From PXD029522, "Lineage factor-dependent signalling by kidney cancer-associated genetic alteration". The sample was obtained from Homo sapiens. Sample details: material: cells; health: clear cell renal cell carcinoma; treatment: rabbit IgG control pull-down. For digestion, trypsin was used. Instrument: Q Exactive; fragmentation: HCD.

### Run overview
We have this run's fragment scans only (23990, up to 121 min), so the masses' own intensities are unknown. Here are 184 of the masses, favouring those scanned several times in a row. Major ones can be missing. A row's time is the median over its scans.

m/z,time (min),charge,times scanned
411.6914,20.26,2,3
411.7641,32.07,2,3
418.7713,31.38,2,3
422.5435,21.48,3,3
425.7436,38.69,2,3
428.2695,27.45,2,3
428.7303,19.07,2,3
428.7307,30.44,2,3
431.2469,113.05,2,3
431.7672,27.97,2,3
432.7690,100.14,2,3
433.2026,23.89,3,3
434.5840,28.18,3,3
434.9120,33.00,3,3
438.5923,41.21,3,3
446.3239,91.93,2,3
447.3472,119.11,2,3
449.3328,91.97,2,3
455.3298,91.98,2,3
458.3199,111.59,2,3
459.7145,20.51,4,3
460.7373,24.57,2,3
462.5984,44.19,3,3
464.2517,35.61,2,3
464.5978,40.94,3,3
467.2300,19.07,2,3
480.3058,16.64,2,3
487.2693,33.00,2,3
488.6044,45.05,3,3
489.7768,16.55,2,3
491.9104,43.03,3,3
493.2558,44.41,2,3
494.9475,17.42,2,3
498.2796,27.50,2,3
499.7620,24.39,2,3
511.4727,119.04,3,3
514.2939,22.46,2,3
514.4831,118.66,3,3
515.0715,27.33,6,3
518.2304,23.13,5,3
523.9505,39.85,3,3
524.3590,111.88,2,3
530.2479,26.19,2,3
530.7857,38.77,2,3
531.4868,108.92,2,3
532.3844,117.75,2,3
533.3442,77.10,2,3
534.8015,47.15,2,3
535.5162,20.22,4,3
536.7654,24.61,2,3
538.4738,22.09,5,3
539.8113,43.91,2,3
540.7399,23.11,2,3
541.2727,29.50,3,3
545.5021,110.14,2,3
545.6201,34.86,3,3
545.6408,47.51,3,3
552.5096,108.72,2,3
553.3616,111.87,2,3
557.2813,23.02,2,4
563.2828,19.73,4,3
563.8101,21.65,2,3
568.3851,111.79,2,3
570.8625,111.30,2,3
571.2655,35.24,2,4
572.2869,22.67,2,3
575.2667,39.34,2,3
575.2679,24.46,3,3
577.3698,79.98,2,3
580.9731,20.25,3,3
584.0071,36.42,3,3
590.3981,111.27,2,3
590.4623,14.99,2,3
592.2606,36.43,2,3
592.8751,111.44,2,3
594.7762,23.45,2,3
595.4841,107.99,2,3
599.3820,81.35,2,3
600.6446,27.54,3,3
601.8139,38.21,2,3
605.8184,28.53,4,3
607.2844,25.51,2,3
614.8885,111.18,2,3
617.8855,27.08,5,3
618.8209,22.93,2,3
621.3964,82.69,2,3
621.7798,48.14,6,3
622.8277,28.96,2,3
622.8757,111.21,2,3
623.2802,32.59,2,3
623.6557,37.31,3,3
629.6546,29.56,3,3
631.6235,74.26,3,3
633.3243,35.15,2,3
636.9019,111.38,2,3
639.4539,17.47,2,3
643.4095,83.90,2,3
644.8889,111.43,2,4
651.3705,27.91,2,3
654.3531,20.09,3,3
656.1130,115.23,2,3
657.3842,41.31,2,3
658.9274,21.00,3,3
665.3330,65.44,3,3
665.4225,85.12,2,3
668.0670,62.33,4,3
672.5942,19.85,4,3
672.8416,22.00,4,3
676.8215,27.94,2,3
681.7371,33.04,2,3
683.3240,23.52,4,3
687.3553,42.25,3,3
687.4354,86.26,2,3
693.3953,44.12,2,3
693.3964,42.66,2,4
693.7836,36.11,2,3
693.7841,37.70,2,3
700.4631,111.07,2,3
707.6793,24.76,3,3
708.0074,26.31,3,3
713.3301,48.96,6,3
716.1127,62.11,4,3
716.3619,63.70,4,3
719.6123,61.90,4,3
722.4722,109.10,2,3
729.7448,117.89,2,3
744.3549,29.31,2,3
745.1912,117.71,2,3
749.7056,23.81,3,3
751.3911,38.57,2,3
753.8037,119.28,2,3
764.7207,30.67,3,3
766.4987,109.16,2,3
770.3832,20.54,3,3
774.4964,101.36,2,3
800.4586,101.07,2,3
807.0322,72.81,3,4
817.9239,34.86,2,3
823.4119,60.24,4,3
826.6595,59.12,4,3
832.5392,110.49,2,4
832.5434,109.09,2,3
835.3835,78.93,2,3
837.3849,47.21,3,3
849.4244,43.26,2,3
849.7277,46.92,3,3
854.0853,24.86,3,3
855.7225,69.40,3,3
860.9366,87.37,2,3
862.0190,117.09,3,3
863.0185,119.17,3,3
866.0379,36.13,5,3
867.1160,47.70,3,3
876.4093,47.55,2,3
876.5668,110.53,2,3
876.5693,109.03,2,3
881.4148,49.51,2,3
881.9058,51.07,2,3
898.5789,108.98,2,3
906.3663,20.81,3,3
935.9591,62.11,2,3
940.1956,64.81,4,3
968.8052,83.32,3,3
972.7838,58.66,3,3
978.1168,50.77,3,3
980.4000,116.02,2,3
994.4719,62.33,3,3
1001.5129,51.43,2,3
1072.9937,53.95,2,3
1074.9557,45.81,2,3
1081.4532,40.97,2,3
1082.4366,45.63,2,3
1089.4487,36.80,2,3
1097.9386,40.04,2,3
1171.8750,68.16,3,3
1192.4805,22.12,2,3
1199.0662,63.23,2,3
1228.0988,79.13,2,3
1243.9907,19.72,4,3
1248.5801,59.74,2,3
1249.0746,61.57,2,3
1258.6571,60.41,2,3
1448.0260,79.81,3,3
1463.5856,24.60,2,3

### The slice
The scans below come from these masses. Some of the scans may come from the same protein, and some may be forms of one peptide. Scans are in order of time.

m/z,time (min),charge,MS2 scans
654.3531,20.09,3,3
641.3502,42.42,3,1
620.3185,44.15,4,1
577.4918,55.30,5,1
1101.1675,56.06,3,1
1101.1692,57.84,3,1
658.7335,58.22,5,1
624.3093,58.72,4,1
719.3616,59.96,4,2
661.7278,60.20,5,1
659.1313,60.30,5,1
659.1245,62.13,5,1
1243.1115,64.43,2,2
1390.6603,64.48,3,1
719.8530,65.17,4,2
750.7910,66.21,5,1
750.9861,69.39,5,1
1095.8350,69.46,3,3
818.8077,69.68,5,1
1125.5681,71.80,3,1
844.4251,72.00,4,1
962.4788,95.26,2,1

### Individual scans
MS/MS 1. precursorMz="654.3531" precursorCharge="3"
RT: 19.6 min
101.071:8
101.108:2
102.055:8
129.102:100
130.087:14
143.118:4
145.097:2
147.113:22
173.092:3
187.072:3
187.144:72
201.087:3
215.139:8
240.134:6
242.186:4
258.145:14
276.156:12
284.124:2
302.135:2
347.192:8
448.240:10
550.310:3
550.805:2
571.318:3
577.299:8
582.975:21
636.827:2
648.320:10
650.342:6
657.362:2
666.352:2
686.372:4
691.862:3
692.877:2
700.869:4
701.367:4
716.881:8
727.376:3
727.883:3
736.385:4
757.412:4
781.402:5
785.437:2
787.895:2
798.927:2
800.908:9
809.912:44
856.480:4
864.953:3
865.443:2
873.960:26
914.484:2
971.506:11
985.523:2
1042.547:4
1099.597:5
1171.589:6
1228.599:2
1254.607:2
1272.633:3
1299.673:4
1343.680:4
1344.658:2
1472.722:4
Best match: no confident match

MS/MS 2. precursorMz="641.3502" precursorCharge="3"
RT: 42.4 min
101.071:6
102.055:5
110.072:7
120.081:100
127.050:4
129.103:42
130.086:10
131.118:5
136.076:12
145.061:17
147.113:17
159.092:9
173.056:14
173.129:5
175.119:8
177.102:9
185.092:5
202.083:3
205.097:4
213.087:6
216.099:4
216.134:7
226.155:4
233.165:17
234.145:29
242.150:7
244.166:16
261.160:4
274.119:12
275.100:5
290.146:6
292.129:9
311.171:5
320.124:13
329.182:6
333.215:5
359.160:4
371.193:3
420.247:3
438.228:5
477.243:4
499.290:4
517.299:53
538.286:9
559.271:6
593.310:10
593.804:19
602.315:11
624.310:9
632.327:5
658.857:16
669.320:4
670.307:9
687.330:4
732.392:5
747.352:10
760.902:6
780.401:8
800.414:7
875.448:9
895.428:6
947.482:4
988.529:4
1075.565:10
Best match: ERMTTKQLSQELESLK at M+1
ID confidence: tentative, 45%
Other contenders: IQEKAVM[Oxidation]REDLFIVSK (doubtful, 20%)
More than one sequence is compatible with the scan.
Assigned peaks under the best match:
147.113 → y1
875.448 → b7
438.228 → b7++
988.529 → b8
1075.565 → b9
538.286 → b9++
602.315 → b10++
129.103 → y1-H2O
130.086 → y1-NH3
593.310 → b10-H2O++
593.804 → b10-NH3++
102.055 → a1
101.071 → imm Q

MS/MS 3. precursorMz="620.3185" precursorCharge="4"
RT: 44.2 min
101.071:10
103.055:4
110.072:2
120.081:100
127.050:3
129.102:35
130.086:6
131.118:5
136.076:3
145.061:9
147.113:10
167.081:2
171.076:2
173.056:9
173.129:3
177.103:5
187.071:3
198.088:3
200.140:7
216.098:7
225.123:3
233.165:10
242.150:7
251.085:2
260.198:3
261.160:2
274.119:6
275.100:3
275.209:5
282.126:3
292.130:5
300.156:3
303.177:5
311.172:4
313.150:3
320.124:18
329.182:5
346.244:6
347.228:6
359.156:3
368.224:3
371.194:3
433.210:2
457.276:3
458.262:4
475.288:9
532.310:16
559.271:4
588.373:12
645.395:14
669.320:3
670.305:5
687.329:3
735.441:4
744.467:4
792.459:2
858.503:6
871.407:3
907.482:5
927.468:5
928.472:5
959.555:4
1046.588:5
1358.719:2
Best match: N[Deamidated]GFIQSLKDDPSQSTNVLGEAKK at M+1
ID confidence: fairly confident, 85%
Other contenders: N[Deamidated]GFIQ[Deamidated]SLKDDPSQSTNVLGEAKK (doubtful, 5%)
The 1 Da shift has two readings: isotope or deamidation.
Assigned peaks under the best match:
147.113 → y1
275.209 → y2
346.244 → y3
475.288 → y4
532.310 → y5
645.395 → y6
744.467 → y7
858.503 → y8
959.555 → y9
1046.588 → y10
1358.719 → y13
173.056 → b2
320.124 → b3
433.210 → b4
129.102 → y1-H2O
130.086 → y1-NH3
457.276 → y4-H2O
458.262 → y4-NH3
145.061 → a2
292.130 → a3
187.071 → GE internal
198.088 → QS-H2O internal
200.140 → AK internal
216.098 → QS internal
233.165 → FI-CO internal
242.150 → IQ internal
261.160 → FI internal
300.156 → LGE internal
311.172 → IQS-H2O internal
313.150 → PSQ internal
329.182 → IQS internal
359.156 → KDD internal
371.194 → LGEA internal
101.071 → imm Q
120.081 → imm F

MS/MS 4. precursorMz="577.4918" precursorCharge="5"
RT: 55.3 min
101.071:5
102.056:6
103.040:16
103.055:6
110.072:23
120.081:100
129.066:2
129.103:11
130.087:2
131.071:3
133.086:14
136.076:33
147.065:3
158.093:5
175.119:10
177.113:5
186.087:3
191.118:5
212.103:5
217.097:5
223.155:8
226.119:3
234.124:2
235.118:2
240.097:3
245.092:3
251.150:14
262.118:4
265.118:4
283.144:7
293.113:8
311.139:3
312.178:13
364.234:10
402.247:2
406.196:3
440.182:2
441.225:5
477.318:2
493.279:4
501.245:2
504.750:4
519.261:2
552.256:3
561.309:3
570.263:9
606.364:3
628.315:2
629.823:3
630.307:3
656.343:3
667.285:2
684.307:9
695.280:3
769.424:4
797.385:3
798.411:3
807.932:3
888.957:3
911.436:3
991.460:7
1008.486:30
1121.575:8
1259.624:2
Best match: FNKEQQNAFYEILHLPNLTEEQR with a sodium ion in place of a proton (+21.982 Da) (unlocalised)
ID confidence: tentative, 40%
Other contenders: none in contention
Assigned peaks:
175.119 → y1
684.307 → y5
797.385 → y6
911.436 → y7
1008.486 → y8
504.750 → y8++
1121.575 → y9
629.823 → y10++
888.957 → y14++
262.118 → b2
519.261 → b4
158.093 → y1-NH3
667.285 → y5-NH3
991.460 → y8-NH3
798.411 → y13-H2O++
245.092 → b2-NH3
501.245 → b4-H2O
630.307 → b5-NH3
234.124 → a2
212.103 → PN internal
101.071 → imm Q
102.056 → imm E
110.072 → imm H
120.081 → imm F
136.076 → imm Y

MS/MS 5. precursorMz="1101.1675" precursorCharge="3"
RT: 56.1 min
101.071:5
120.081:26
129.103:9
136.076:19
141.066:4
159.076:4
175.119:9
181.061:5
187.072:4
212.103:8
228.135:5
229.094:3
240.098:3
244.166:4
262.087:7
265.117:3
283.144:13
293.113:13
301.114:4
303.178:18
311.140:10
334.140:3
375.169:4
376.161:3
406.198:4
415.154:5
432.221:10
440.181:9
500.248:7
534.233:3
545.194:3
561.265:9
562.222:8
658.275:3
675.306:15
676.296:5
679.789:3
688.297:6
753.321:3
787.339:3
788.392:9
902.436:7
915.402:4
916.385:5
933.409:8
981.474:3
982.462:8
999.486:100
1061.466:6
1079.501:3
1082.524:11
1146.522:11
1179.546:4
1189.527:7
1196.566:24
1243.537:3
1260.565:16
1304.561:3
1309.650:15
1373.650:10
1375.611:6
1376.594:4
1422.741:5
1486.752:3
Best match: ADNNFNKEQQN[Deamidated]AFYEILNM[Oxidation]PNLNEEQR at M+1
ID confidence: fairly confident, 90%
Other contenders: none in contention
Assigned peaks:
175.119 → y1
303.178 → y2
432.221 → y3
561.265 → y4
675.306 → y5
788.392 → y6
902.436 → y7
999.486 → y8
500.248 → y8++
1146.522 → y9
1260.565 → y10
1373.650 → y11
187.072 → b2
301.114 → b3
415.154 → b4
562.222 → b5
933.409 → b8
1061.466 → b9
1189.527 → b10
1304.561 → b11
688.297 → b12++
658.275 → y5-NH3
981.474 → y8-H2O
982.462 → y8-NH3
1082.524 → y9-CH4SO
1196.566 → y10-CH4SO
1243.537 → y10-NH3
1309.650 → y11-CH4SO
1422.741 → y12-CH4SO
545.194 → b5-NH3
787.339 → b7-NH3
915.402 → b8-H2O
916.385 → b8-NH3
679.789 → b12-NH3++
753.321 → b13-NH3++
159.076 → a2
534.233 → a5
1079.501 → precursor-CH4SO+++
212.103 → PN internal
228.135 → LN internal
229.094 → NN internal
262.087 → NM[Oxidation] internal
265.117 → YE-CO internal
283.144 → FY-CO internal
293.113 → YE internal
311.140 → FY internal
334.140 → N[Deamidated]AF internal
375.169 → LNM[Oxidation] internal
376.161 → NNF internal
406.198 → YEI internal
440.181 → FYE internal
101.071 → imm Q
120.081 → imm F
136.076 → imm Y

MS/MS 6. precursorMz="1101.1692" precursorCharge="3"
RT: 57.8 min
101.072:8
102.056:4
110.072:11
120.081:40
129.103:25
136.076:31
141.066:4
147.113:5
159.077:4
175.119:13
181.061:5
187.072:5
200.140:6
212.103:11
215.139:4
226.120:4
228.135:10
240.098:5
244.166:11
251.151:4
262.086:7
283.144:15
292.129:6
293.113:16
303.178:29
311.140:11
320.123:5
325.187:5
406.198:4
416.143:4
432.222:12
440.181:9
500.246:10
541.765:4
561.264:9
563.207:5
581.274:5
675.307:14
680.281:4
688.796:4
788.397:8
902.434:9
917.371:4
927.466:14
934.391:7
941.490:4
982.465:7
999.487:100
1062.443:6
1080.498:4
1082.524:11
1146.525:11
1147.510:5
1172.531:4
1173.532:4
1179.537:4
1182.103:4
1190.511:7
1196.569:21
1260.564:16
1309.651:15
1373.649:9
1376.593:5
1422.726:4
Best match: ADNN[Deamidated]FNKEQQN[Deamidated]AFYEILNM[Oxidation]PNLNEEQR
ID confidence: tentative, 45%
Other contenders: ADN[Deamidated]NFNKEQQN[Deamidated]AFYEILNM[Oxidation]PNLNEEQR (doubtful, 35%); ADN[Deamidated]NFNKEQQNAFYEILNM[Oxidation]PNLNEEQR at M+1 (doubtful, 15%)
Assigned peaks under the best match:
175.119 → y1
303.178 → y2
432.222 → y3
561.264 → y4
675.307 → y5
788.397 → y6
902.434 → y7
999.487 → y8
500.246 → y8++
1146.525 → y9
1260.564 → y10
1373.649 → y11
187.072 → b2
416.143 → b4
563.207 → b5
934.391 → b8
1062.443 → b9
1190.511 → b10
688.796 → b12++
982.465 → y8-NH3
1082.524 → y9-CH4SO
1196.569 → y10-CH4SO
1309.651 → y11-CH4SO
917.371 → b8-NH3
680.281 → b12-NH3++
159.077 → a2
200.140 → LN-CO internal
212.103 → PN internal
228.135 → LN internal
262.086 → NM[Oxidation] internal
283.144 → FY-CO internal
293.113 → YE internal
311.140 → FY internal
325.187 → PNL internal
406.198 → YEI internal
440.181 → FYE internal
101.072 → imm Q
102.056 → imm E
120.081 → imm F
136.076 → imm Y

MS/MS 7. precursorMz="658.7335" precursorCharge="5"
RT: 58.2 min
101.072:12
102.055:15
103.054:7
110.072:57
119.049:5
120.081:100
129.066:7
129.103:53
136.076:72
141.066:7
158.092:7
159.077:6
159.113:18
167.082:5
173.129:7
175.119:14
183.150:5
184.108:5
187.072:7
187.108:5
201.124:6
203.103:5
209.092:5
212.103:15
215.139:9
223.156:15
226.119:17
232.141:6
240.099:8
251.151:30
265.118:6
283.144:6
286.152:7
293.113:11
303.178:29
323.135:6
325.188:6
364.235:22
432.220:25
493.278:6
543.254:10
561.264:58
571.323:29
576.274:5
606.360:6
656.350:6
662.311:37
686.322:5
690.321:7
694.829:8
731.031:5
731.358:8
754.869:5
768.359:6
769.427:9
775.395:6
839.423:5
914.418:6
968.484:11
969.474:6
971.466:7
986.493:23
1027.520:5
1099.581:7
Best match: ADNKFNKEQQNAFYEILHLPNLTEEQR
ID confidence: confident, 99%
Other contenders: none in contention
Assigned peaks:
175.119 → y1
303.178 → y2
432.220 → y3
561.264 → y4
662.311 → y5
775.395 → y6
986.493 → y8
1099.581 → y9
187.072 → b2
576.274 → b5
690.321 → b6
694.829 → b12++
768.359 → b13++
914.418 → b15++
731.031 → b18+++
158.092 → y1-NH3
286.152 → y2-NH3
543.254 → y4-H2O
968.484 → y8-H2O
969.474 → y8-NH3
686.322 → b12-NH3++
159.077 → a2
184.108 → PN-CO internal
212.103 → PN internal
215.139 → LT internal
223.156 → LH-CO internal
251.151 → LH internal
265.118 → YE-CO internal
293.113 → YE internal
325.188 → LPN internal
364.235 → ILH internal
493.278 → EILH internal
101.072 → imm Q
102.055 → imm E
110.072 → imm H
120.081 → imm F
136.076 → imm Y

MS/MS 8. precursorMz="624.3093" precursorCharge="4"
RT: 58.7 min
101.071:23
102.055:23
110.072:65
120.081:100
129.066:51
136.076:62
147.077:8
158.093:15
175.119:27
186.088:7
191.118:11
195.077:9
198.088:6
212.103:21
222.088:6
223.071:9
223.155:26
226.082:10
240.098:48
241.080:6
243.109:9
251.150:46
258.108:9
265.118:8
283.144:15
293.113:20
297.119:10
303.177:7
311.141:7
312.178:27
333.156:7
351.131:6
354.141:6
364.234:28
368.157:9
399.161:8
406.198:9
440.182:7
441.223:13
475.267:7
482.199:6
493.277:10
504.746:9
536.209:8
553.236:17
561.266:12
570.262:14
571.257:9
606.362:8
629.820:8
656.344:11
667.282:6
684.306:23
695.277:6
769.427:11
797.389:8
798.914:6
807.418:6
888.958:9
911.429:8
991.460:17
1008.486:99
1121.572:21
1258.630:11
Best match: EQQNAFYEILHLPNLTEEQR and a sodium ion in place of a proton (+21.982 Da), position not fixed by the fragments
ID confidence: fairly confident, 90%
Other contenders: none in contention
Assigned peaks:
175.119 → y1
303.177 → y2
684.306 → y5
797.389 → y6
911.429 → y7
1008.486 → y8
504.746 → y8++
1121.572 → y9
1258.630 → y10
629.820 → y10++
807.418 → y13++
888.958 → y14++
258.108 → b2
571.257 → b5
158.093 → y1-NH3
667.282 → y5-NH3
991.460 → y8-NH3
798.914 → y13-NH3++
240.098 → b2-H2O
241.080 → b2-NH3
368.157 → b3-H2O
482.199 → b4-H2O
553.236 → b5-H2O
102.055 → a1
186.088 → NA internal
311.141 → FY internal
101.071 → imm Q
110.072 → imm H
120.081 → imm F
136.076 → imm Y

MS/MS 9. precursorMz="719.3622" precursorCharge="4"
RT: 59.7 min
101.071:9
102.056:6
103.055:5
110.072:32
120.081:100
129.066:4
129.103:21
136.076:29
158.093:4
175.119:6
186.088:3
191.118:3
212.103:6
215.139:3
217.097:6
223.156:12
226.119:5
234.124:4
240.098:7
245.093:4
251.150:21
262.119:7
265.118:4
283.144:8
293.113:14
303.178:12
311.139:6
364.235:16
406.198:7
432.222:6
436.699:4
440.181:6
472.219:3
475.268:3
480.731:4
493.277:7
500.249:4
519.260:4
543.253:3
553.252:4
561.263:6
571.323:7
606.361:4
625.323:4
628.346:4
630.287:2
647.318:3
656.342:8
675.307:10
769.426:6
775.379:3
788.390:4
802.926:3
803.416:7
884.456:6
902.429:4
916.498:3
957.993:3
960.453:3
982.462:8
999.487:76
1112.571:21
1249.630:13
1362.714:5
Best match: FNKEQQNAFYEILHLPNLNEEQR
ID confidence: confident, 99%
Other contenders: none in contention
Assigned peaks:
175.119 → y1
303.178 → y2
432.222 → y3
561.263 → y4
675.307 → y5
788.390 → y6
902.429 → y7
999.487 → y8
500.249 → y8++
1112.571 → y9
1249.630 → y10
625.323 → y10++
1362.714 → y11
802.926 → y13++
884.456 → y14++
957.993 → y15++
262.119 → b2
519.260 → b4
647.318 → b5
775.379 → b6
960.453 → b8
480.731 → b8++
158.093 → y1-NH3
543.253 → y4-H2O
982.462 → y8-NH3
245.093 → b2-NH3
630.287 → b5-NH3
436.699 → b7-NH3++
472.219 → b8-NH3++
234.124 → a2
186.088 → NA internal
212.103 → PN internal
223.156 → LH-CO internal
251.150 → LH internal
265.118 → YE-CO internal
283.144 → FY-CO internal
293.113 → YE internal
311.139 → FY internal
364.235 → ILH internal
406.198 → YEI internal
440.181 → FYE internal
493.277 → EILH internal
101.071 → imm Q
102.056 → imm E
110.072 → imm H
120.081 → imm F
136.076 → imm Y

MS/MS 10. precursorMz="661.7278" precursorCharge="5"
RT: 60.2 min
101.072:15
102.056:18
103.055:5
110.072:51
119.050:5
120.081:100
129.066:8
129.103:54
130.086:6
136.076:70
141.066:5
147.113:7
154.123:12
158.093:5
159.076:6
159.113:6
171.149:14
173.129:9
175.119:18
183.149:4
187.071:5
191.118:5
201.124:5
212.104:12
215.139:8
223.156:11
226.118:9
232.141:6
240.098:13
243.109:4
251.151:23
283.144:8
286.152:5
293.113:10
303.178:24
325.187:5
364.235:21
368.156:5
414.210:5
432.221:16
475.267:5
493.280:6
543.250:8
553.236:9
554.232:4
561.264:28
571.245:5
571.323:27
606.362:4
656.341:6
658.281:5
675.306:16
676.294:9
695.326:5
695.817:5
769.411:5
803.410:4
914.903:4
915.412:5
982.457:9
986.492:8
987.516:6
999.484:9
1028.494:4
Best match: ADNKFN[Deamidated]KEQQNAFYEILHLPNLNEEQR at M+1
ID confidence: doubtful, 35%
Other contenders: ADNKFNKEQ[Deamidated]QNAFYEILHLPNLNEEQR at M+1 (doubtful, 10%); ADN[Deamidated]KFNKEQQN[Deamidated]AFYEILHLPNLNEEQR (doubtful, 10%); ADNKFN[Deamidated]KEQQN[Deamidated]AFYEILHLPNLNEEQR (doubtful, 10%)
Assigned peaks under the best match:
175.119 → y1
303.178 → y2
432.221 → y3
561.264 → y4
675.306 → y5
999.484 → y8
187.071 → b2
695.326 → b12++
914.903 → b15++
158.093 → y1-NH3
286.152 → y2-NH3
414.210 → y3-H2O
543.250 → y4-H2O
658.281 → y5-NH3
982.457 → y8-NH3
159.076 → a2
212.104 → PN internal
223.156 → LH-CO internal
243.109 → QN internal
251.151 → LH internal
293.113 → YE internal
325.187 → LPN internal
364.235 → ILH internal
493.280 → EILH internal
101.072 → imm Q
102.056 → imm E
110.072 → imm H
120.081 → imm F
136.076 → imm Y
915.412 → b15++ iso1

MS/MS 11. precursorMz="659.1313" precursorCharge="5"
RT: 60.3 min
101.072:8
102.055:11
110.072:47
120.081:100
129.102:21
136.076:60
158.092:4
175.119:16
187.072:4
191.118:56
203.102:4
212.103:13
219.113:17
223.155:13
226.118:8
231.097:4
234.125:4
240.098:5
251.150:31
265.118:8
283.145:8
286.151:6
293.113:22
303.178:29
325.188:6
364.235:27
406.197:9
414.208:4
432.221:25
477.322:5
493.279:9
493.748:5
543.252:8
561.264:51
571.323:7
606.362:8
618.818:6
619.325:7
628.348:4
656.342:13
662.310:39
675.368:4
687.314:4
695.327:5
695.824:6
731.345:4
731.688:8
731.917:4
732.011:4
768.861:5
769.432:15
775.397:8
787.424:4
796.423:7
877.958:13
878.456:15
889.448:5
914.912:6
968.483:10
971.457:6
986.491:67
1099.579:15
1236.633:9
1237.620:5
Best match: ADNKFNKEQQN[Deamidated]AFYEILHLPNLTEEQR at M+1
ID confidence: leaning, 75%
Other contenders: ADNKFNKEQ[Deamidated]QNAFYEILHLPNLTEEQR at M+1 (doubtful, 15%)
Assigned peaks under the best match:
175.119 → y1
303.178 → y2
432.221 → y3
561.264 → y4
662.310 → y5
775.397 → y6
889.448 → y7
986.491 → y8
493.748 → y8++
1099.579 → y9
1236.633 → y10
618.818 → y10++
675.368 → y11++
796.423 → y13++
877.958 → y14++
187.072 → b2
695.327 → b12++
768.861 → b13++
914.912 → b15++
971.457 → b16++
731.345 → b18+++
158.092 → y1-NH3
286.151 → y2-NH3
414.208 → y3-H2O
543.252 → y4-H2O
968.483 → y8-H2O
787.424 → y13-H2O++
191.118 → AF-CO internal
203.102 → TE-CO internal
212.103 → PN internal
219.113 → AF internal
223.155 → LH-CO internal
231.097 → TE internal
251.150 → LH internal
265.118 → YE-CO internal
293.113 → YE internal
325.188 → LPN internal
364.235 → ILH internal
406.197 → YEI internal
477.322 → ILHL internal
493.279 → EILH internal
101.072 → imm Q
102.055 → imm E
110.072 → imm H
120.081 → imm F
136.076 → imm Y
619.325 → y10++ iso1
695.824 → b12++ iso1
878.456 → y14++ iso1

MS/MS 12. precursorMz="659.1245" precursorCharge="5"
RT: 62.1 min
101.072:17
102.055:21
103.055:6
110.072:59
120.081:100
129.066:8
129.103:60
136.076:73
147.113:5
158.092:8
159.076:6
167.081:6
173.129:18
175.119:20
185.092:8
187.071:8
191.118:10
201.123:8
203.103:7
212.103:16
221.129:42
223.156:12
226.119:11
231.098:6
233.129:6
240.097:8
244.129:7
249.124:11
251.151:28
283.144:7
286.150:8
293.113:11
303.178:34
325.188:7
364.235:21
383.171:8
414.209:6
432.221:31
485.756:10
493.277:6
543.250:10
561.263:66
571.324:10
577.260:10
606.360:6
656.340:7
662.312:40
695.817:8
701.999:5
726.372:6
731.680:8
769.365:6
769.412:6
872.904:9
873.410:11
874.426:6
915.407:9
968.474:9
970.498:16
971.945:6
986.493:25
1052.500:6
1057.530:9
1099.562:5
Best match: ADN[Deamidated]KFNKEQQN[Deamidated]AFYEILHLPNLTEEQR
ID confidence: doubtful, 30%
Other contenders: ADN[Deamidated]KFN[Deamidated]KEQQNAFYEILHLPNLTEEQR (doubtful, 20%); ADN[Deamidated]KFNKEQQ[Deamidated]NAFYEILHLPNLTEEQR (doubtful, 10%); ADN[Deamidated]KFNKEQ[Deamidated]QNAFYEILHLPNLTEEQR (doubtful, 10%)
Localization is not certain.
Assigned peaks under the best match:
175.119 → y1
303.178 → y2
432.221 → y3
561.263 → y4
662.312 → y5
986.493 → y8
187.071 → b2
577.260 → b5
695.817 → b12++
915.407 → b15++
971.945 → b16++
731.680 → b18+++
158.092 → y1-NH3
286.150 → y2-NH3
414.209 → y3-H2O
543.250 → y4-H2O
968.474 → y8-H2O
159.076 → a2
203.103 → TE-CO internal
212.103 → PN internal
223.156 → LH-CO internal
231.098 → TE internal
244.129 → N[Deamidated]K internal
251.151 → LH internal
293.113 → YE internal
325.188 → LPN internal
364.235 → ILH internal
493.277 → EILH internal
101.072 → imm Q
102.055 → imm E
110.072 → imm H
120.081 → imm F
136.076 → imm Y

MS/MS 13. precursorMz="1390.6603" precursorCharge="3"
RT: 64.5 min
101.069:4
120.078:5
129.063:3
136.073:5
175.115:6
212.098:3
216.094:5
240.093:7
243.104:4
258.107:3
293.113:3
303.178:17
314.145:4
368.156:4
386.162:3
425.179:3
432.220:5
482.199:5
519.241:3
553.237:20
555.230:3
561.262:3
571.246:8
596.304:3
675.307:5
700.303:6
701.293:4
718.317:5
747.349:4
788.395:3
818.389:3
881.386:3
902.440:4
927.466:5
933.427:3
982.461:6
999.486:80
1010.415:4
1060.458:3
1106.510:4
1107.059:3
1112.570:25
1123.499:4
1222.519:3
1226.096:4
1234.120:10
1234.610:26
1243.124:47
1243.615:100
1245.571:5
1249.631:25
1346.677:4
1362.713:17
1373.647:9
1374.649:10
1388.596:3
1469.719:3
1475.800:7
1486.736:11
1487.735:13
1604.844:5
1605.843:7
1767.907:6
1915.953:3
Best match: LNESQAPKADNNFNKEQQNAFYEILNM[Oxidation]PNLNEEQR at M+3
ID confidence: tentative, 60%
Other contenders: LN[Deamidated]ESQAPKADNNFNKEQQNAFYEILNM[Oxidation]PNLNEEQR at M+2 (doubtful, 5%); LNESQAPKADNNFNKEQQN[Deamidated]AFYEILNM[Oxidation]PNLNEEQR at M+2 (doubtful, 5%); LNESQAPKADNNFN[Deamidated]KEQQNAFYEILNM[Oxidation]PNLNEEQR at M+2 (doubtful, 5%)
The 1 Da shift has two readings: isotope or deamidation.
Assigned peaks under the best match:
303.178 → y2
432.220 → y3
561.262 → y4
675.307 → y5
788.395 → y6
902.440 → y7
999.486 → y8
1373.647 → y11
1486.736 → y12
982.461 → y8-NH3
1469.719 → y12-NH3
314.145 → QNA internal
1374.649 → y11 iso1
1487.735 → y12 iso1

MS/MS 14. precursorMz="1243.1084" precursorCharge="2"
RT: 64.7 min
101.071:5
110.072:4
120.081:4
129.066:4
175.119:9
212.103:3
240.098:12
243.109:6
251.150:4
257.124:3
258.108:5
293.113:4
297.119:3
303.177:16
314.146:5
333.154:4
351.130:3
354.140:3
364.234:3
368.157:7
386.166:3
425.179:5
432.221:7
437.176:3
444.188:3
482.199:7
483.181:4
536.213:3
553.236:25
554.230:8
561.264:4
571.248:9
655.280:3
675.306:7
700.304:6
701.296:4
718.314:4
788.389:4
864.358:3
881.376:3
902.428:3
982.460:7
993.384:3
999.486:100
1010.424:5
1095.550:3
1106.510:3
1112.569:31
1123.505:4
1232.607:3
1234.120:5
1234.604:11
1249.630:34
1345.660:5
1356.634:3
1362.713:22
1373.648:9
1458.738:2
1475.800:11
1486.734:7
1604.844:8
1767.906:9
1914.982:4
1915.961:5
Relative to scan 9, the neutral mass is about 389.22 Da lighter. The peaks in common include that scan's y4, y5, y6, y7, y8, y9, y10 and y11. Shifted by that mass: that scan's b5 to 258.108 (b2 here), b6 to 386.166 (b3 here), b8 to 571.248 (b5 here).
Best match: EQQNAFYEILHLPNLNEEQR
ID confidence: confident, 99%
Other contenders: none in contention
Assigned peaks:
175.119 → y1
303.177 → y2
432.221 → y3
561.264 → y4
675.306 → y5
788.389 → y6
902.428 → y7
999.486 → y8
1112.569 → y9
1249.630 → y10
1362.713 → y11
1475.800 → y12
1604.844 → y13
1767.906 → y14
1914.982 → y15
258.108 → b2
386.166 → b3
571.248 → b5
718.314 → b6
881.376 → b7
1010.424 → b8
1123.505 → b9
1373.648 → b11
1486.734 → b12
982.460 → y8-NH3
1095.550 → y9-NH3
1232.607 → y10-NH3
240.098 → b2-H2O
368.157 → b3-H2O
482.199 → b4-H2O
483.181 → b4-NH3
553.236 → b5-H2O
700.304 → b6-H2O
701.296 → b6-NH3
864.358 → b7-NH3
1356.634 → b11-NH3
1345.660 → a11
1458.738 → a12
1234.604 → precursor-NH3++
212.103 → PN internal
243.109 → QN internal
251.150 → LH internal
257.124 → QQ internal
293.113 → YE internal
314.146 → QNA internal
333.154 → NAF internal
364.234 → ILH internal
101.071 → imm Q
110.072 → imm H
120.081 → imm F

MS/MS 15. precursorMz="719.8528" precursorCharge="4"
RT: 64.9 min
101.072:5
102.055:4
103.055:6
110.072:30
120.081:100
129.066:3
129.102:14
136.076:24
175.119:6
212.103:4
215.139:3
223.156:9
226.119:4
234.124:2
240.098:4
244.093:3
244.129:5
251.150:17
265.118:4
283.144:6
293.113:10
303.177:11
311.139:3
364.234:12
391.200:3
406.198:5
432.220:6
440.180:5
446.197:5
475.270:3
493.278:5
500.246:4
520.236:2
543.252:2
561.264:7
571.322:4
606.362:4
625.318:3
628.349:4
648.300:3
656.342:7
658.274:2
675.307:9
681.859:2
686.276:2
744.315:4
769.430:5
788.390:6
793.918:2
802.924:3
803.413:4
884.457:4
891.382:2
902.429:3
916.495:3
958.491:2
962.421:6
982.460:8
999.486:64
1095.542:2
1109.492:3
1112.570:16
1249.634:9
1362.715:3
Against scan 9, the neutral mass is about 1.96 Da heavier. The peaks in common include that scan's y8, y8++, y9, y10, y10++, y11, y13++ and y14++. Shifted by that mass: that scan's b8 to 962.421.
Best match: FN[Deamidated]KEQQN[Deamidated]AFYEILHLPNLNEEQR
ID confidence: leaning, 80%
Other contenders: FN[Deamidated]KEQQ[Deamidated]NAFYEILHLPNLNEEQR (doubtful, 15%)
Localization is not certain.
Assigned peaks under the best match:
175.119 → y1
303.177 → y2
432.220 → y3
561.264 → y4
675.307 → y5
788.390 → y6
902.429 → y7
999.486 → y8
500.246 → y8++
1112.570 → y9
1249.634 → y10
625.318 → y10++
1362.715 → y11
681.859 → y11++
802.924 → y13++
884.457 → y14++
391.200 → b3
520.236 → b4
648.300 → b5
891.382 → b7
446.197 → b7++
962.421 → b8
1109.492 → b9
543.252 → y4-H2O
658.274 → y5-NH3
982.460 → y8-NH3
1095.542 → y9-NH3
793.918 → y13-H2O++
212.103 → PN internal
223.156 → LH-CO internal
244.093 → QN[Deamidated] internal
244.129 → N[Deamidated]K internal
251.150 → LH internal
265.118 → YE-CO internal
283.144 → FY-CO internal
293.113 → YE internal
311.139 → FY internal
364.234 → ILH internal
406.198 → YEI internal
440.180 → FYE internal
493.278 → EILH internal
101.072 → imm Q
102.055 → imm E
110.072 → imm H
120.081 → imm F
136.076 → imm Y

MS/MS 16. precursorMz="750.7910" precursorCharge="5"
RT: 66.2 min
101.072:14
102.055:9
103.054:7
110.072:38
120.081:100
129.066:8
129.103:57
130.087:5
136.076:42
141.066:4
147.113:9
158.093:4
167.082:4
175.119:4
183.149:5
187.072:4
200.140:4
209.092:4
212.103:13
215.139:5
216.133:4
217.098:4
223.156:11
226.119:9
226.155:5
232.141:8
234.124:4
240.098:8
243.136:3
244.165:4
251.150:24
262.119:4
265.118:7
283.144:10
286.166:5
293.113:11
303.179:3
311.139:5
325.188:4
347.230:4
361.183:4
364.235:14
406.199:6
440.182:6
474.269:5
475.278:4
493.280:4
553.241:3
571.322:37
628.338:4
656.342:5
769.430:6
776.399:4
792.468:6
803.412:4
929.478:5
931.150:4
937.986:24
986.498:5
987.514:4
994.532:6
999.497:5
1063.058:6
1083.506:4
Best match: FNKEQQNAFYEILHLPNLTEEQRN[Deamidated]GFIQSLK
ID confidence: leaning, 75%
Other contenders: FNKEQQNAFYEILHLPN[Deamidated]LTEEQRNGFIQSLK (doubtful, 10%)
Localization is not certain.
Assigned peaks under the best match:
147.113 → y1
347.230 → y3
792.468 → y7
937.986 → y16++
994.532 → y17++
1063.058 → y18++
262.119 → b2
129.103 → y1-H2O
130.087 → y1-NH3
929.478 → b15-H2O++
234.124 → a2
325.188 → LPN internal
364.235 → ILH internal
406.199 → YEI internal
440.182 → FYE internal
493.280 → EILH internal
101.072 → imm Q
102.055 → imm E
110.072 → imm H
120.081 → imm F
136.076 → imm Y

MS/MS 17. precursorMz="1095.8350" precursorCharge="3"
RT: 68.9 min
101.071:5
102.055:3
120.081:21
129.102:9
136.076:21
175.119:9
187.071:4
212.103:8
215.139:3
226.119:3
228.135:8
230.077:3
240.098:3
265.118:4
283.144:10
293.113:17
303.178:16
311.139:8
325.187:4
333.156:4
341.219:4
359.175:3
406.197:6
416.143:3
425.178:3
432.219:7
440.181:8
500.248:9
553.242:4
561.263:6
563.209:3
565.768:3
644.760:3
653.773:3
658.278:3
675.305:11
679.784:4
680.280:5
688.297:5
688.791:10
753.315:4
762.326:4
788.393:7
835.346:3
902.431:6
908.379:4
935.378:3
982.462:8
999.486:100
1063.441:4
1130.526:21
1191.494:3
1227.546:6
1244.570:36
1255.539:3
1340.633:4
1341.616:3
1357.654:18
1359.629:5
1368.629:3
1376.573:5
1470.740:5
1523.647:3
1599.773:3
Best match: ADNN[Deamidated]FN[Deamidated]KEQQNAFYEILNMPNLNEEQR
ID confidence: tentative, 50%
Other contenders: ADN[Deamidated]NFN[Deamidated]KEQQNAFYEILNMPNLNEEQR (tentative, 45%)
Localization is not certain.
Assigned peaks under the best match:
175.119 → y1
303.178 → y2
432.219 → y3
561.263 → y4
675.305 → y5
788.393 → y6
902.431 → y7
999.486 → y8
500.248 → y8++
1130.526 → y9
565.768 → y9++
1244.570 → y10
1357.654 → y11
1470.740 → y12
1599.773 → y13
187.071 → b2
416.143 → b4
563.209 → b5
935.378 → b8
1063.441 → b9
1191.494 → b10
1376.573 → b12
688.791 → b12++
1523.647 → b13
762.326 → b13++
908.379 → b15++
658.278 → y5-NH3
982.462 → y8-NH3
1227.546 → y10-NH3
1340.633 → y11-NH3
644.760 → b11-NH3++
679.784 → b12-H2O++
680.280 → b12-NH3++
753.315 → b13-H2O++
835.346 → b14-NH3++
212.103 → PN internal
228.135 → LN internal
230.077 → DN internal
265.118 → YE-CO internal
283.144 → FY-CO internal
293.113 → YE internal
311.139 → FY internal
325.187 → PNL internal
333.156 → NAF internal
341.219 → ILN internal
359.175 → LNM internal
406.197 → YEI internal
440.181 → FYE internal
101.071 → imm Q
102.055 → imm E
120.081 → imm F
136.076 → imm Y

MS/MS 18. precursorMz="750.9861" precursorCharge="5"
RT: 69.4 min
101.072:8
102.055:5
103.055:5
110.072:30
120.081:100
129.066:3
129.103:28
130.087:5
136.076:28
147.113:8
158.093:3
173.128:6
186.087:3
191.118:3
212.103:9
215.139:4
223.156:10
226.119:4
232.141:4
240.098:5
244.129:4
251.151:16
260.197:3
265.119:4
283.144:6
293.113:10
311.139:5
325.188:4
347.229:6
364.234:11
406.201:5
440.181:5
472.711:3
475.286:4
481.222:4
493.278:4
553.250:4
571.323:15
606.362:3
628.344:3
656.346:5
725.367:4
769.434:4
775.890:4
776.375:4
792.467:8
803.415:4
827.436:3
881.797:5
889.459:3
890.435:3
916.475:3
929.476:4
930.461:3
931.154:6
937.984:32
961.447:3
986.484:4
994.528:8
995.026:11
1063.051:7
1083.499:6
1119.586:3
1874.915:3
Best match: FN[Deamidated]KEQQNAFYEILHLPNLTEEQRN[Deamidated]GFIQSLK
ID confidence: tentative, 40%
Other contenders: FNKEQQN[Deamidated]AFYEILHLPNLTEEQRN[Deamidated]GFIQSLK (doubtful, 20%); FNKEQQ[Deamidated]NAFYEILHLPNLTEEQRN[Deamidated]GFIQSLK (doubtful, 10%); FNKEQ[Deamidated]QNAFYEILHLPNLTEEQRN[Deamidated]GFIQSLK (doubtful, 10%)
Localization is not certain.
Assigned peaks under the best match:
147.113 → y1
260.197 → y2
347.229 → y3
475.286 → y4
792.467 → y7
725.367 → y12++
775.890 → y13++
889.459 → y15++
937.984 → y16++
994.528 → y17++
1063.051 → y18++
1119.586 → y19++
827.436 → y21+++
881.797 → y22+++
961.447 → b8
481.222 → b8++
129.103 → y1-H2O
130.087 → y1-NH3
929.476 → y16-NH3++
472.711 → b8-NH3++
930.461 → b15-NH3++
158.093 → NA-CO internal
186.087 → NA internal
212.103 → PN internal
215.139 → LT internal
223.156 → LH-CO internal
244.129 → N[Deamidated]K internal
251.151 → LH internal
265.119 → YE-CO internal
283.144 → FY-CO internal
293.113 → YE internal
311.139 → FY internal
325.188 → LPN internal
364.234 → ILH internal
406.201 → YEI internal
440.181 → FYE internal
493.278 → EILH internal
101.072 → imm Q
102.055 → imm E
110.072 → imm H
120.081 → imm F
136.076 → imm Y
995.026 → y17++ iso1

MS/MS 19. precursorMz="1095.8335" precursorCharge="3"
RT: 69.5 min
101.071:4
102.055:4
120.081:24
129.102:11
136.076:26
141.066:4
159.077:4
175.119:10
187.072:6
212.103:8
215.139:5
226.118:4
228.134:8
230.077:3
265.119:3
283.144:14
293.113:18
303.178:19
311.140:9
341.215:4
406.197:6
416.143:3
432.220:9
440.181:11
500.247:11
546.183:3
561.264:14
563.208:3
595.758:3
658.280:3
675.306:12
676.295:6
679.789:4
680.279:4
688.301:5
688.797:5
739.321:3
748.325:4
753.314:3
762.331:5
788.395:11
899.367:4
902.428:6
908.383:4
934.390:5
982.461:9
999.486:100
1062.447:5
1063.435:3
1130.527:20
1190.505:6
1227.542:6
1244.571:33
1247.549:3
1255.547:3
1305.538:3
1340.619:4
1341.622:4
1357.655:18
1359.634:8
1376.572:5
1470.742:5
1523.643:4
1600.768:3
Best match: ADN[Deamidated]NFNKEQQN[Deamidated]AFYEILNMPNLNEEQR
ID confidence: leaning, 65%
Other contenders: ADNN[Deamidated]FNKEQQN[Deamidated]AFYEILNMPNLNEEQR (doubtful, 35%)
Localization is not certain.
Assigned peaks under the best match:
175.119 → y1
303.178 → y2
432.220 → y3
561.264 → y4
675.306 → y5
788.395 → y6
902.428 → y7
999.486 → y8
500.247 → y8++
1130.527 → y9
1244.571 → y10
1357.655 → y11
1470.742 → y12
187.072 → b2
416.143 → b4
563.208 → b5
934.390 → b8
1062.447 → b9
1190.505 → b10
595.758 → b10++
1305.538 → b11
1376.572 → b12
688.797 → b12++
1523.643 → b13
762.331 → b13++
908.383 → b15++
658.280 → y5-NH3
982.461 → y8-NH3
1227.542 → y10-NH3
1340.619 → y11-NH3
546.183 → b5-NH3
679.789 → b12-H2O++
680.279 → b12-NH3++
753.314 → b13-H2O++
899.367 → b15-H2O++
159.077 → a2
212.103 → PN internal
228.134 → LN internal
230.077 → N[Deamidated]N internal
265.119 → YE-CO internal
283.144 → FY-CO internal
293.113 → YE internal
311.140 → FY internal
406.197 → YEI internal
440.181 → FYE internal
101.071 → imm Q
102.055 → imm E
120.081 → imm F
136.076 → imm Y
1341.622 → y11-NH3 iso1

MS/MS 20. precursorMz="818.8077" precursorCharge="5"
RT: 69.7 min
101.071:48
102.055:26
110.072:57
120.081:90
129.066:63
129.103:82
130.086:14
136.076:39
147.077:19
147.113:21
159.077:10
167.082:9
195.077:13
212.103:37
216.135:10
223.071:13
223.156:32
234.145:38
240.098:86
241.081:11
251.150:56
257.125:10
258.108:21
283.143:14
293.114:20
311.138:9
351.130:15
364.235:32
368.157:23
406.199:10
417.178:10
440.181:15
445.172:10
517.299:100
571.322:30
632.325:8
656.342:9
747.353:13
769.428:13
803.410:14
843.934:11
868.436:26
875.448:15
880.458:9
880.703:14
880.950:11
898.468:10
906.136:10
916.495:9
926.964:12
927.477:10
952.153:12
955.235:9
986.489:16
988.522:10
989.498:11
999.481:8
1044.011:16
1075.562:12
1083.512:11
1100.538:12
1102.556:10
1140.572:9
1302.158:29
Best match: EQQN[Deamidated]AFYEILHLPNLTEEQRN[Deamidated]GFIQSLKDDPSVSK
ID confidence: tentative, 50%
Other contenders: EQQN[Deamidated]AFYEILHLPN[Deamidated]LTEEQRNGFIQSLKDDPSVSK (doubtful, 10%); EQQNAFYEILHLPN[Deamidated]LTEEQRN[Deamidated]GFIQSLKDDPSVSK (doubtful, 5%); EQQNAFYEILHLPNLTEEQRN[Deamidated]GFIQ[Deamidated]SLKDDPSVSK (doubtful, 5%)
Localization is not certain.
Assigned peaks under the best match:
147.113 → y1
234.145 → y2
517.299 → y5
632.325 → y6
747.353 → y7
875.448 → y8
988.522 → y9
1075.562 → y10
1302.158 → y23++
868.436 → y23+++
906.136 → y24+++
258.108 → b2
129.103 → y1-H2O
130.086 → y1-NH3
216.135 → y2-H2O
240.098 → b2-H2O
241.081 → b2-NH3
368.157 → b3-H2O
102.055 → a1
212.103 → PN internal
223.156 → LH-CO internal
251.150 → LH internal
257.125 → QQ internal
283.143 → FY-CO internal
293.114 → YE internal
311.138 → FY internal
364.235 → ILH internal
406.199 → YEI internal
440.181 → FYE internal
101.071 → imm Q
110.072 → imm H
120.081 → imm F
136.076 → imm Y

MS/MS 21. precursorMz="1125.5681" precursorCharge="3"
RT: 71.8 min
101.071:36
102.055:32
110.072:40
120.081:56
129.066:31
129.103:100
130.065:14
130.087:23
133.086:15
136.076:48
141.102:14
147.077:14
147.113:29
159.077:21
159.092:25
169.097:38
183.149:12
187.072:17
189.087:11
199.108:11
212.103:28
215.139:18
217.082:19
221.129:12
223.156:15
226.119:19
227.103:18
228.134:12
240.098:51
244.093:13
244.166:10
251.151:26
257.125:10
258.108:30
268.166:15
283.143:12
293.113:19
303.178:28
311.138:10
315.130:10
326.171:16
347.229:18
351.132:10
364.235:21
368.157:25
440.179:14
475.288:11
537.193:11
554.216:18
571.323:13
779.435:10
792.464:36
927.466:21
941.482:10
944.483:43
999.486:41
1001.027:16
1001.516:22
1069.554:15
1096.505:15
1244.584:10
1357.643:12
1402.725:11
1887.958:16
Best match: EQQNAFYEILHLPNLNEEQRN[Deamidated]GFIQSLK at M+1
ID confidence: tentative, 55%
Other contenders: EQQN[Deamidated]AFYEILHLPNLNEEQRN[Deamidated]GFIQSLK (doubtful, 25%)
The 1 Da shift has two readings: isotope or deamidation.
Assigned peaks under the best match:
147.113 → y1
347.229 → y3
475.288 → y4
792.464 → y7
1887.958 → y16
944.483 → y16++
1001.027 → y17++
1069.554 → y18++
258.108 → b2
129.103 → y1-H2O
130.087 → y1-NH3
240.098 → b2-H2O
368.157 → b3-H2O
554.216 → b5-NH3
102.055 → a1
364.235 → ILH internal
440.179 → FYE internal
101.071 → imm Q
110.072 → imm H
120.081 → imm F
136.076 → imm Y

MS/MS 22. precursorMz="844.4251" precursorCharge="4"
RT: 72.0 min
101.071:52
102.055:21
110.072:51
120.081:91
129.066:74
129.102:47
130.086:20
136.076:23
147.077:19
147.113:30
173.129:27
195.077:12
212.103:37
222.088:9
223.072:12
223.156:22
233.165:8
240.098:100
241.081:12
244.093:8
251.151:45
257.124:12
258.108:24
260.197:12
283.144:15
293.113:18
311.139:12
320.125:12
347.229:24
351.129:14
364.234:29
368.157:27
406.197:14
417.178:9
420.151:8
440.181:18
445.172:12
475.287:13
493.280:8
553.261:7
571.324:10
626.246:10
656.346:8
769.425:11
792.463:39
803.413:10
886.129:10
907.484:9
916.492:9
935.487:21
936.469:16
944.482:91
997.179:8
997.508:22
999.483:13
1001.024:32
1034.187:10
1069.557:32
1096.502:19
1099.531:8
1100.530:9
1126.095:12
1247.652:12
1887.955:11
Best match: EQQNAFYEILHLPNLNEEQRN[Deamidated]GFIQSLK at M+1
ID confidence: tentative, 50%
Other contenders: EQQN[Deamidated]AFYEILHLPNLNEEQRN[Deamidated]GFIQSLK (doubtful, 30%)
Assigned peaks under the best match:
147.113 → y1
260.197 → y2
347.229 → y3
475.287 → y4
792.463 → y7
907.484 → y8
1887.955 → y16
944.482 → y16++
1001.024 → y17++
1069.557 → y18++
1126.095 → y19++
886.129 → y22+++
258.108 → b2
129.102 → y1-H2O
130.086 → y1-NH3
240.098 → b2-H2O
241.081 → b2-NH3
368.157 → b3-H2O
102.055 → a1
212.103 → PN internal
223.156 → LH-CO internal
244.093 → NE internal
251.151 → LH internal
257.124 → QQ internal
283.144 → FY-CO internal
293.113 → YE internal
311.139 → FY internal
320.125 → N[Deamidated]GF internal
364.234 → ILH internal
406.197 → YEI internal
440.181 → FYE internal
493.280 → EILH internal
101.071 → imm Q
110.072 → imm H
120.081 → imm F
136.076 → imm Y

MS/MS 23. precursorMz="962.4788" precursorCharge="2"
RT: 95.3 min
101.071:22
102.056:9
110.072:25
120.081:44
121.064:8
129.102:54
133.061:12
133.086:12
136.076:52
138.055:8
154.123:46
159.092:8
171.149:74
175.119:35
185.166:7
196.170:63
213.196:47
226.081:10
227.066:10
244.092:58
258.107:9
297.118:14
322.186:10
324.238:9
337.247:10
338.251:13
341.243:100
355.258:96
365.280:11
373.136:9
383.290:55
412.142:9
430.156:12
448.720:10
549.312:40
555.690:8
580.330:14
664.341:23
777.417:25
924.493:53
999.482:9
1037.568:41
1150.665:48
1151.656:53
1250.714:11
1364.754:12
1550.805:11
Best match: DQEGQ[Deamidated]DVLLFIDNIFR at M+1
ID confidence: fairly confident, 90%
Other contenders: none in contention
Assigned peaks:
175.119 → y1
322.186 → y2
549.312 → y4
664.341 → y5
777.417 → y6
924.493 → y7
1037.568 → y8
1150.665 → y9
1364.754 → y11
1550.805 → y13
244.092 → b2
373.136 → b3
430.156 → b4
226.081 → b2-H2O
227.066 → b2-NH3
412.142 → b4-H2O
101.071 → imm Q
102.056 → imm E
120.081 → imm F

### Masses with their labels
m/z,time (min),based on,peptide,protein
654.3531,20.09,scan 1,unassigned,-
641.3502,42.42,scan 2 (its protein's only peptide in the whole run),ERMTTKQLSQELESLK at M+1 (only a guess),"FILIP1L, if the peptide is right (rests on one peptide)"
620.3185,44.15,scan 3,N[Deamidated]GFIQSLKDDPSQSTNVLGEAKK at M+1,"spa of Staphylococcus aureus, a contaminant"
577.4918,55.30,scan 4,"FNKEQQNAFYEILHLPNLTEEQR plus a sodium ion in place of a proton (+21.982 Da), site not determined (only a guess)","spa of Staphylococcus aureus, a contaminant, if the peptide is right"
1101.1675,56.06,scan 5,ADNNFNKEQQN[Deamidated]AFYEILNM[Oxidation]PNLNEEQR at M+1,"spa of Staphylococcus aureus, a contaminant"
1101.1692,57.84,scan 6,ADNN[Deamidated]FNKEQQN[Deamidated]AFYEILNM[Oxidation]PNLNEEQR (modification uncertain),"spa of Staphylococcus aureus, a contaminant"
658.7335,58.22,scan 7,ADNKFNKEQQNAFYEILHLPNLTEEQR,"spa of Staphylococcus aureus, a contaminant"
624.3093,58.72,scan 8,EQQNAFYEILHLPNLTEEQR with a sodium ion in place of a proton (+21.982 Da) (unlocalised),"spa of Staphylococcus aureus, a contaminant"
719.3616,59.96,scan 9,FNKEQQNAFYEILHLPNLNEEQR,"spa of Staphylococcus aureus, a contaminant"
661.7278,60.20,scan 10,ADNKFN[Deamidated]KEQQNAFYEILHLPNLNEEQR at M+1 (only a guess),"spa of Staphylococcus aureus, a contaminant, if the peptide is right"
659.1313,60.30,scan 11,ADNKFNKEQQN[Deamidated]AFYEILHLPNLTEEQR at M+1 (uncertain),"spa of Staphylococcus aureus, a contaminant"
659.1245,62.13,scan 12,ADN[Deamidated]KFNKEQQN[Deamidated]AFYEILHLPNLTEEQR (only a guess),"spa of Staphylococcus aureus, a contaminant, if the peptide is right"
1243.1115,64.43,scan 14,EQQNAFYEILHLPNLNEEQR,"spa of Staphylococcus aureus, a contaminant"
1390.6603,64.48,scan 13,LNESQAPKADNNFNKEQQNAFYEILNM[Oxidation]PNLNEEQR at M+3 (uncertain),"spa of Staphylococcus aureus, a contaminant, if the peptide is right"
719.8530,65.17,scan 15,FN[Deamidated]KEQQN[Deamidated]AFYEILHLPNLNEEQR (site uncertain),"spa of Staphylococcus aureus, a contaminant"
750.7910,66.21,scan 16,FNKEQQNAFYEILHLPNLTEEQRN[Deamidated]GFIQSLK (site uncertain),"spa of Staphylococcus aureus, a contaminant"
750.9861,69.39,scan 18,FN[Deamidated]KEQQNAFYEILHLPNLTEEQRN[Deamidated]GFIQSLK (site uncertain),"spa of Staphylococcus aureus, a contaminant"
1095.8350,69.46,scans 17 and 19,ADN[Deamidated]NFNKEQQN[Deamidated]AFYEILNMPNLNEEQR (site uncertain),"spa of Staphylococcus aureus, a contaminant"
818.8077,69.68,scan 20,EQQN[Deamidated]AFYEILHLPNLTEEQRN[Deamidated]GFIQSLKDDPSVSK (uncertain),"spa of Staphylococcus aureus, a contaminant, if the peptide is right"
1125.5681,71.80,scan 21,EQQNAFYEILHLPNLNEEQRN[Deamidated]GFIQSLK at M+1 (uncertain),"spa of Staphylococcus aureus, a contaminant, if the peptide is right"
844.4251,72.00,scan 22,EQQNAFYEILHLPNLNEEQRN[Deamidated]GFIQSLK at M+1 (uncertain),"spa of Staphylococcus aureus, a contaminant, if the peptide is right"
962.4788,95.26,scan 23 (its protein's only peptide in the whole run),DQEGQ[Deamidated]DVLLFIDNIFR at M+1,ATP5F1B (rests on one peptide)

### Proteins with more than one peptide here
- Scans 3, 5, 6, 7, 8, 9, 11, 14, 15, 16, 17, 18 and 19: 7 peptides of Immunoglobulin G-binding protein A (spa, P38507, Staphylococcus aureus), a common contaminant. These scans cover residues 123-145, 154-180, 216-238 and 270-304 of its 508 residues. Scans 4, 10, 12, 13, 20, 21 and 22 may belong here too.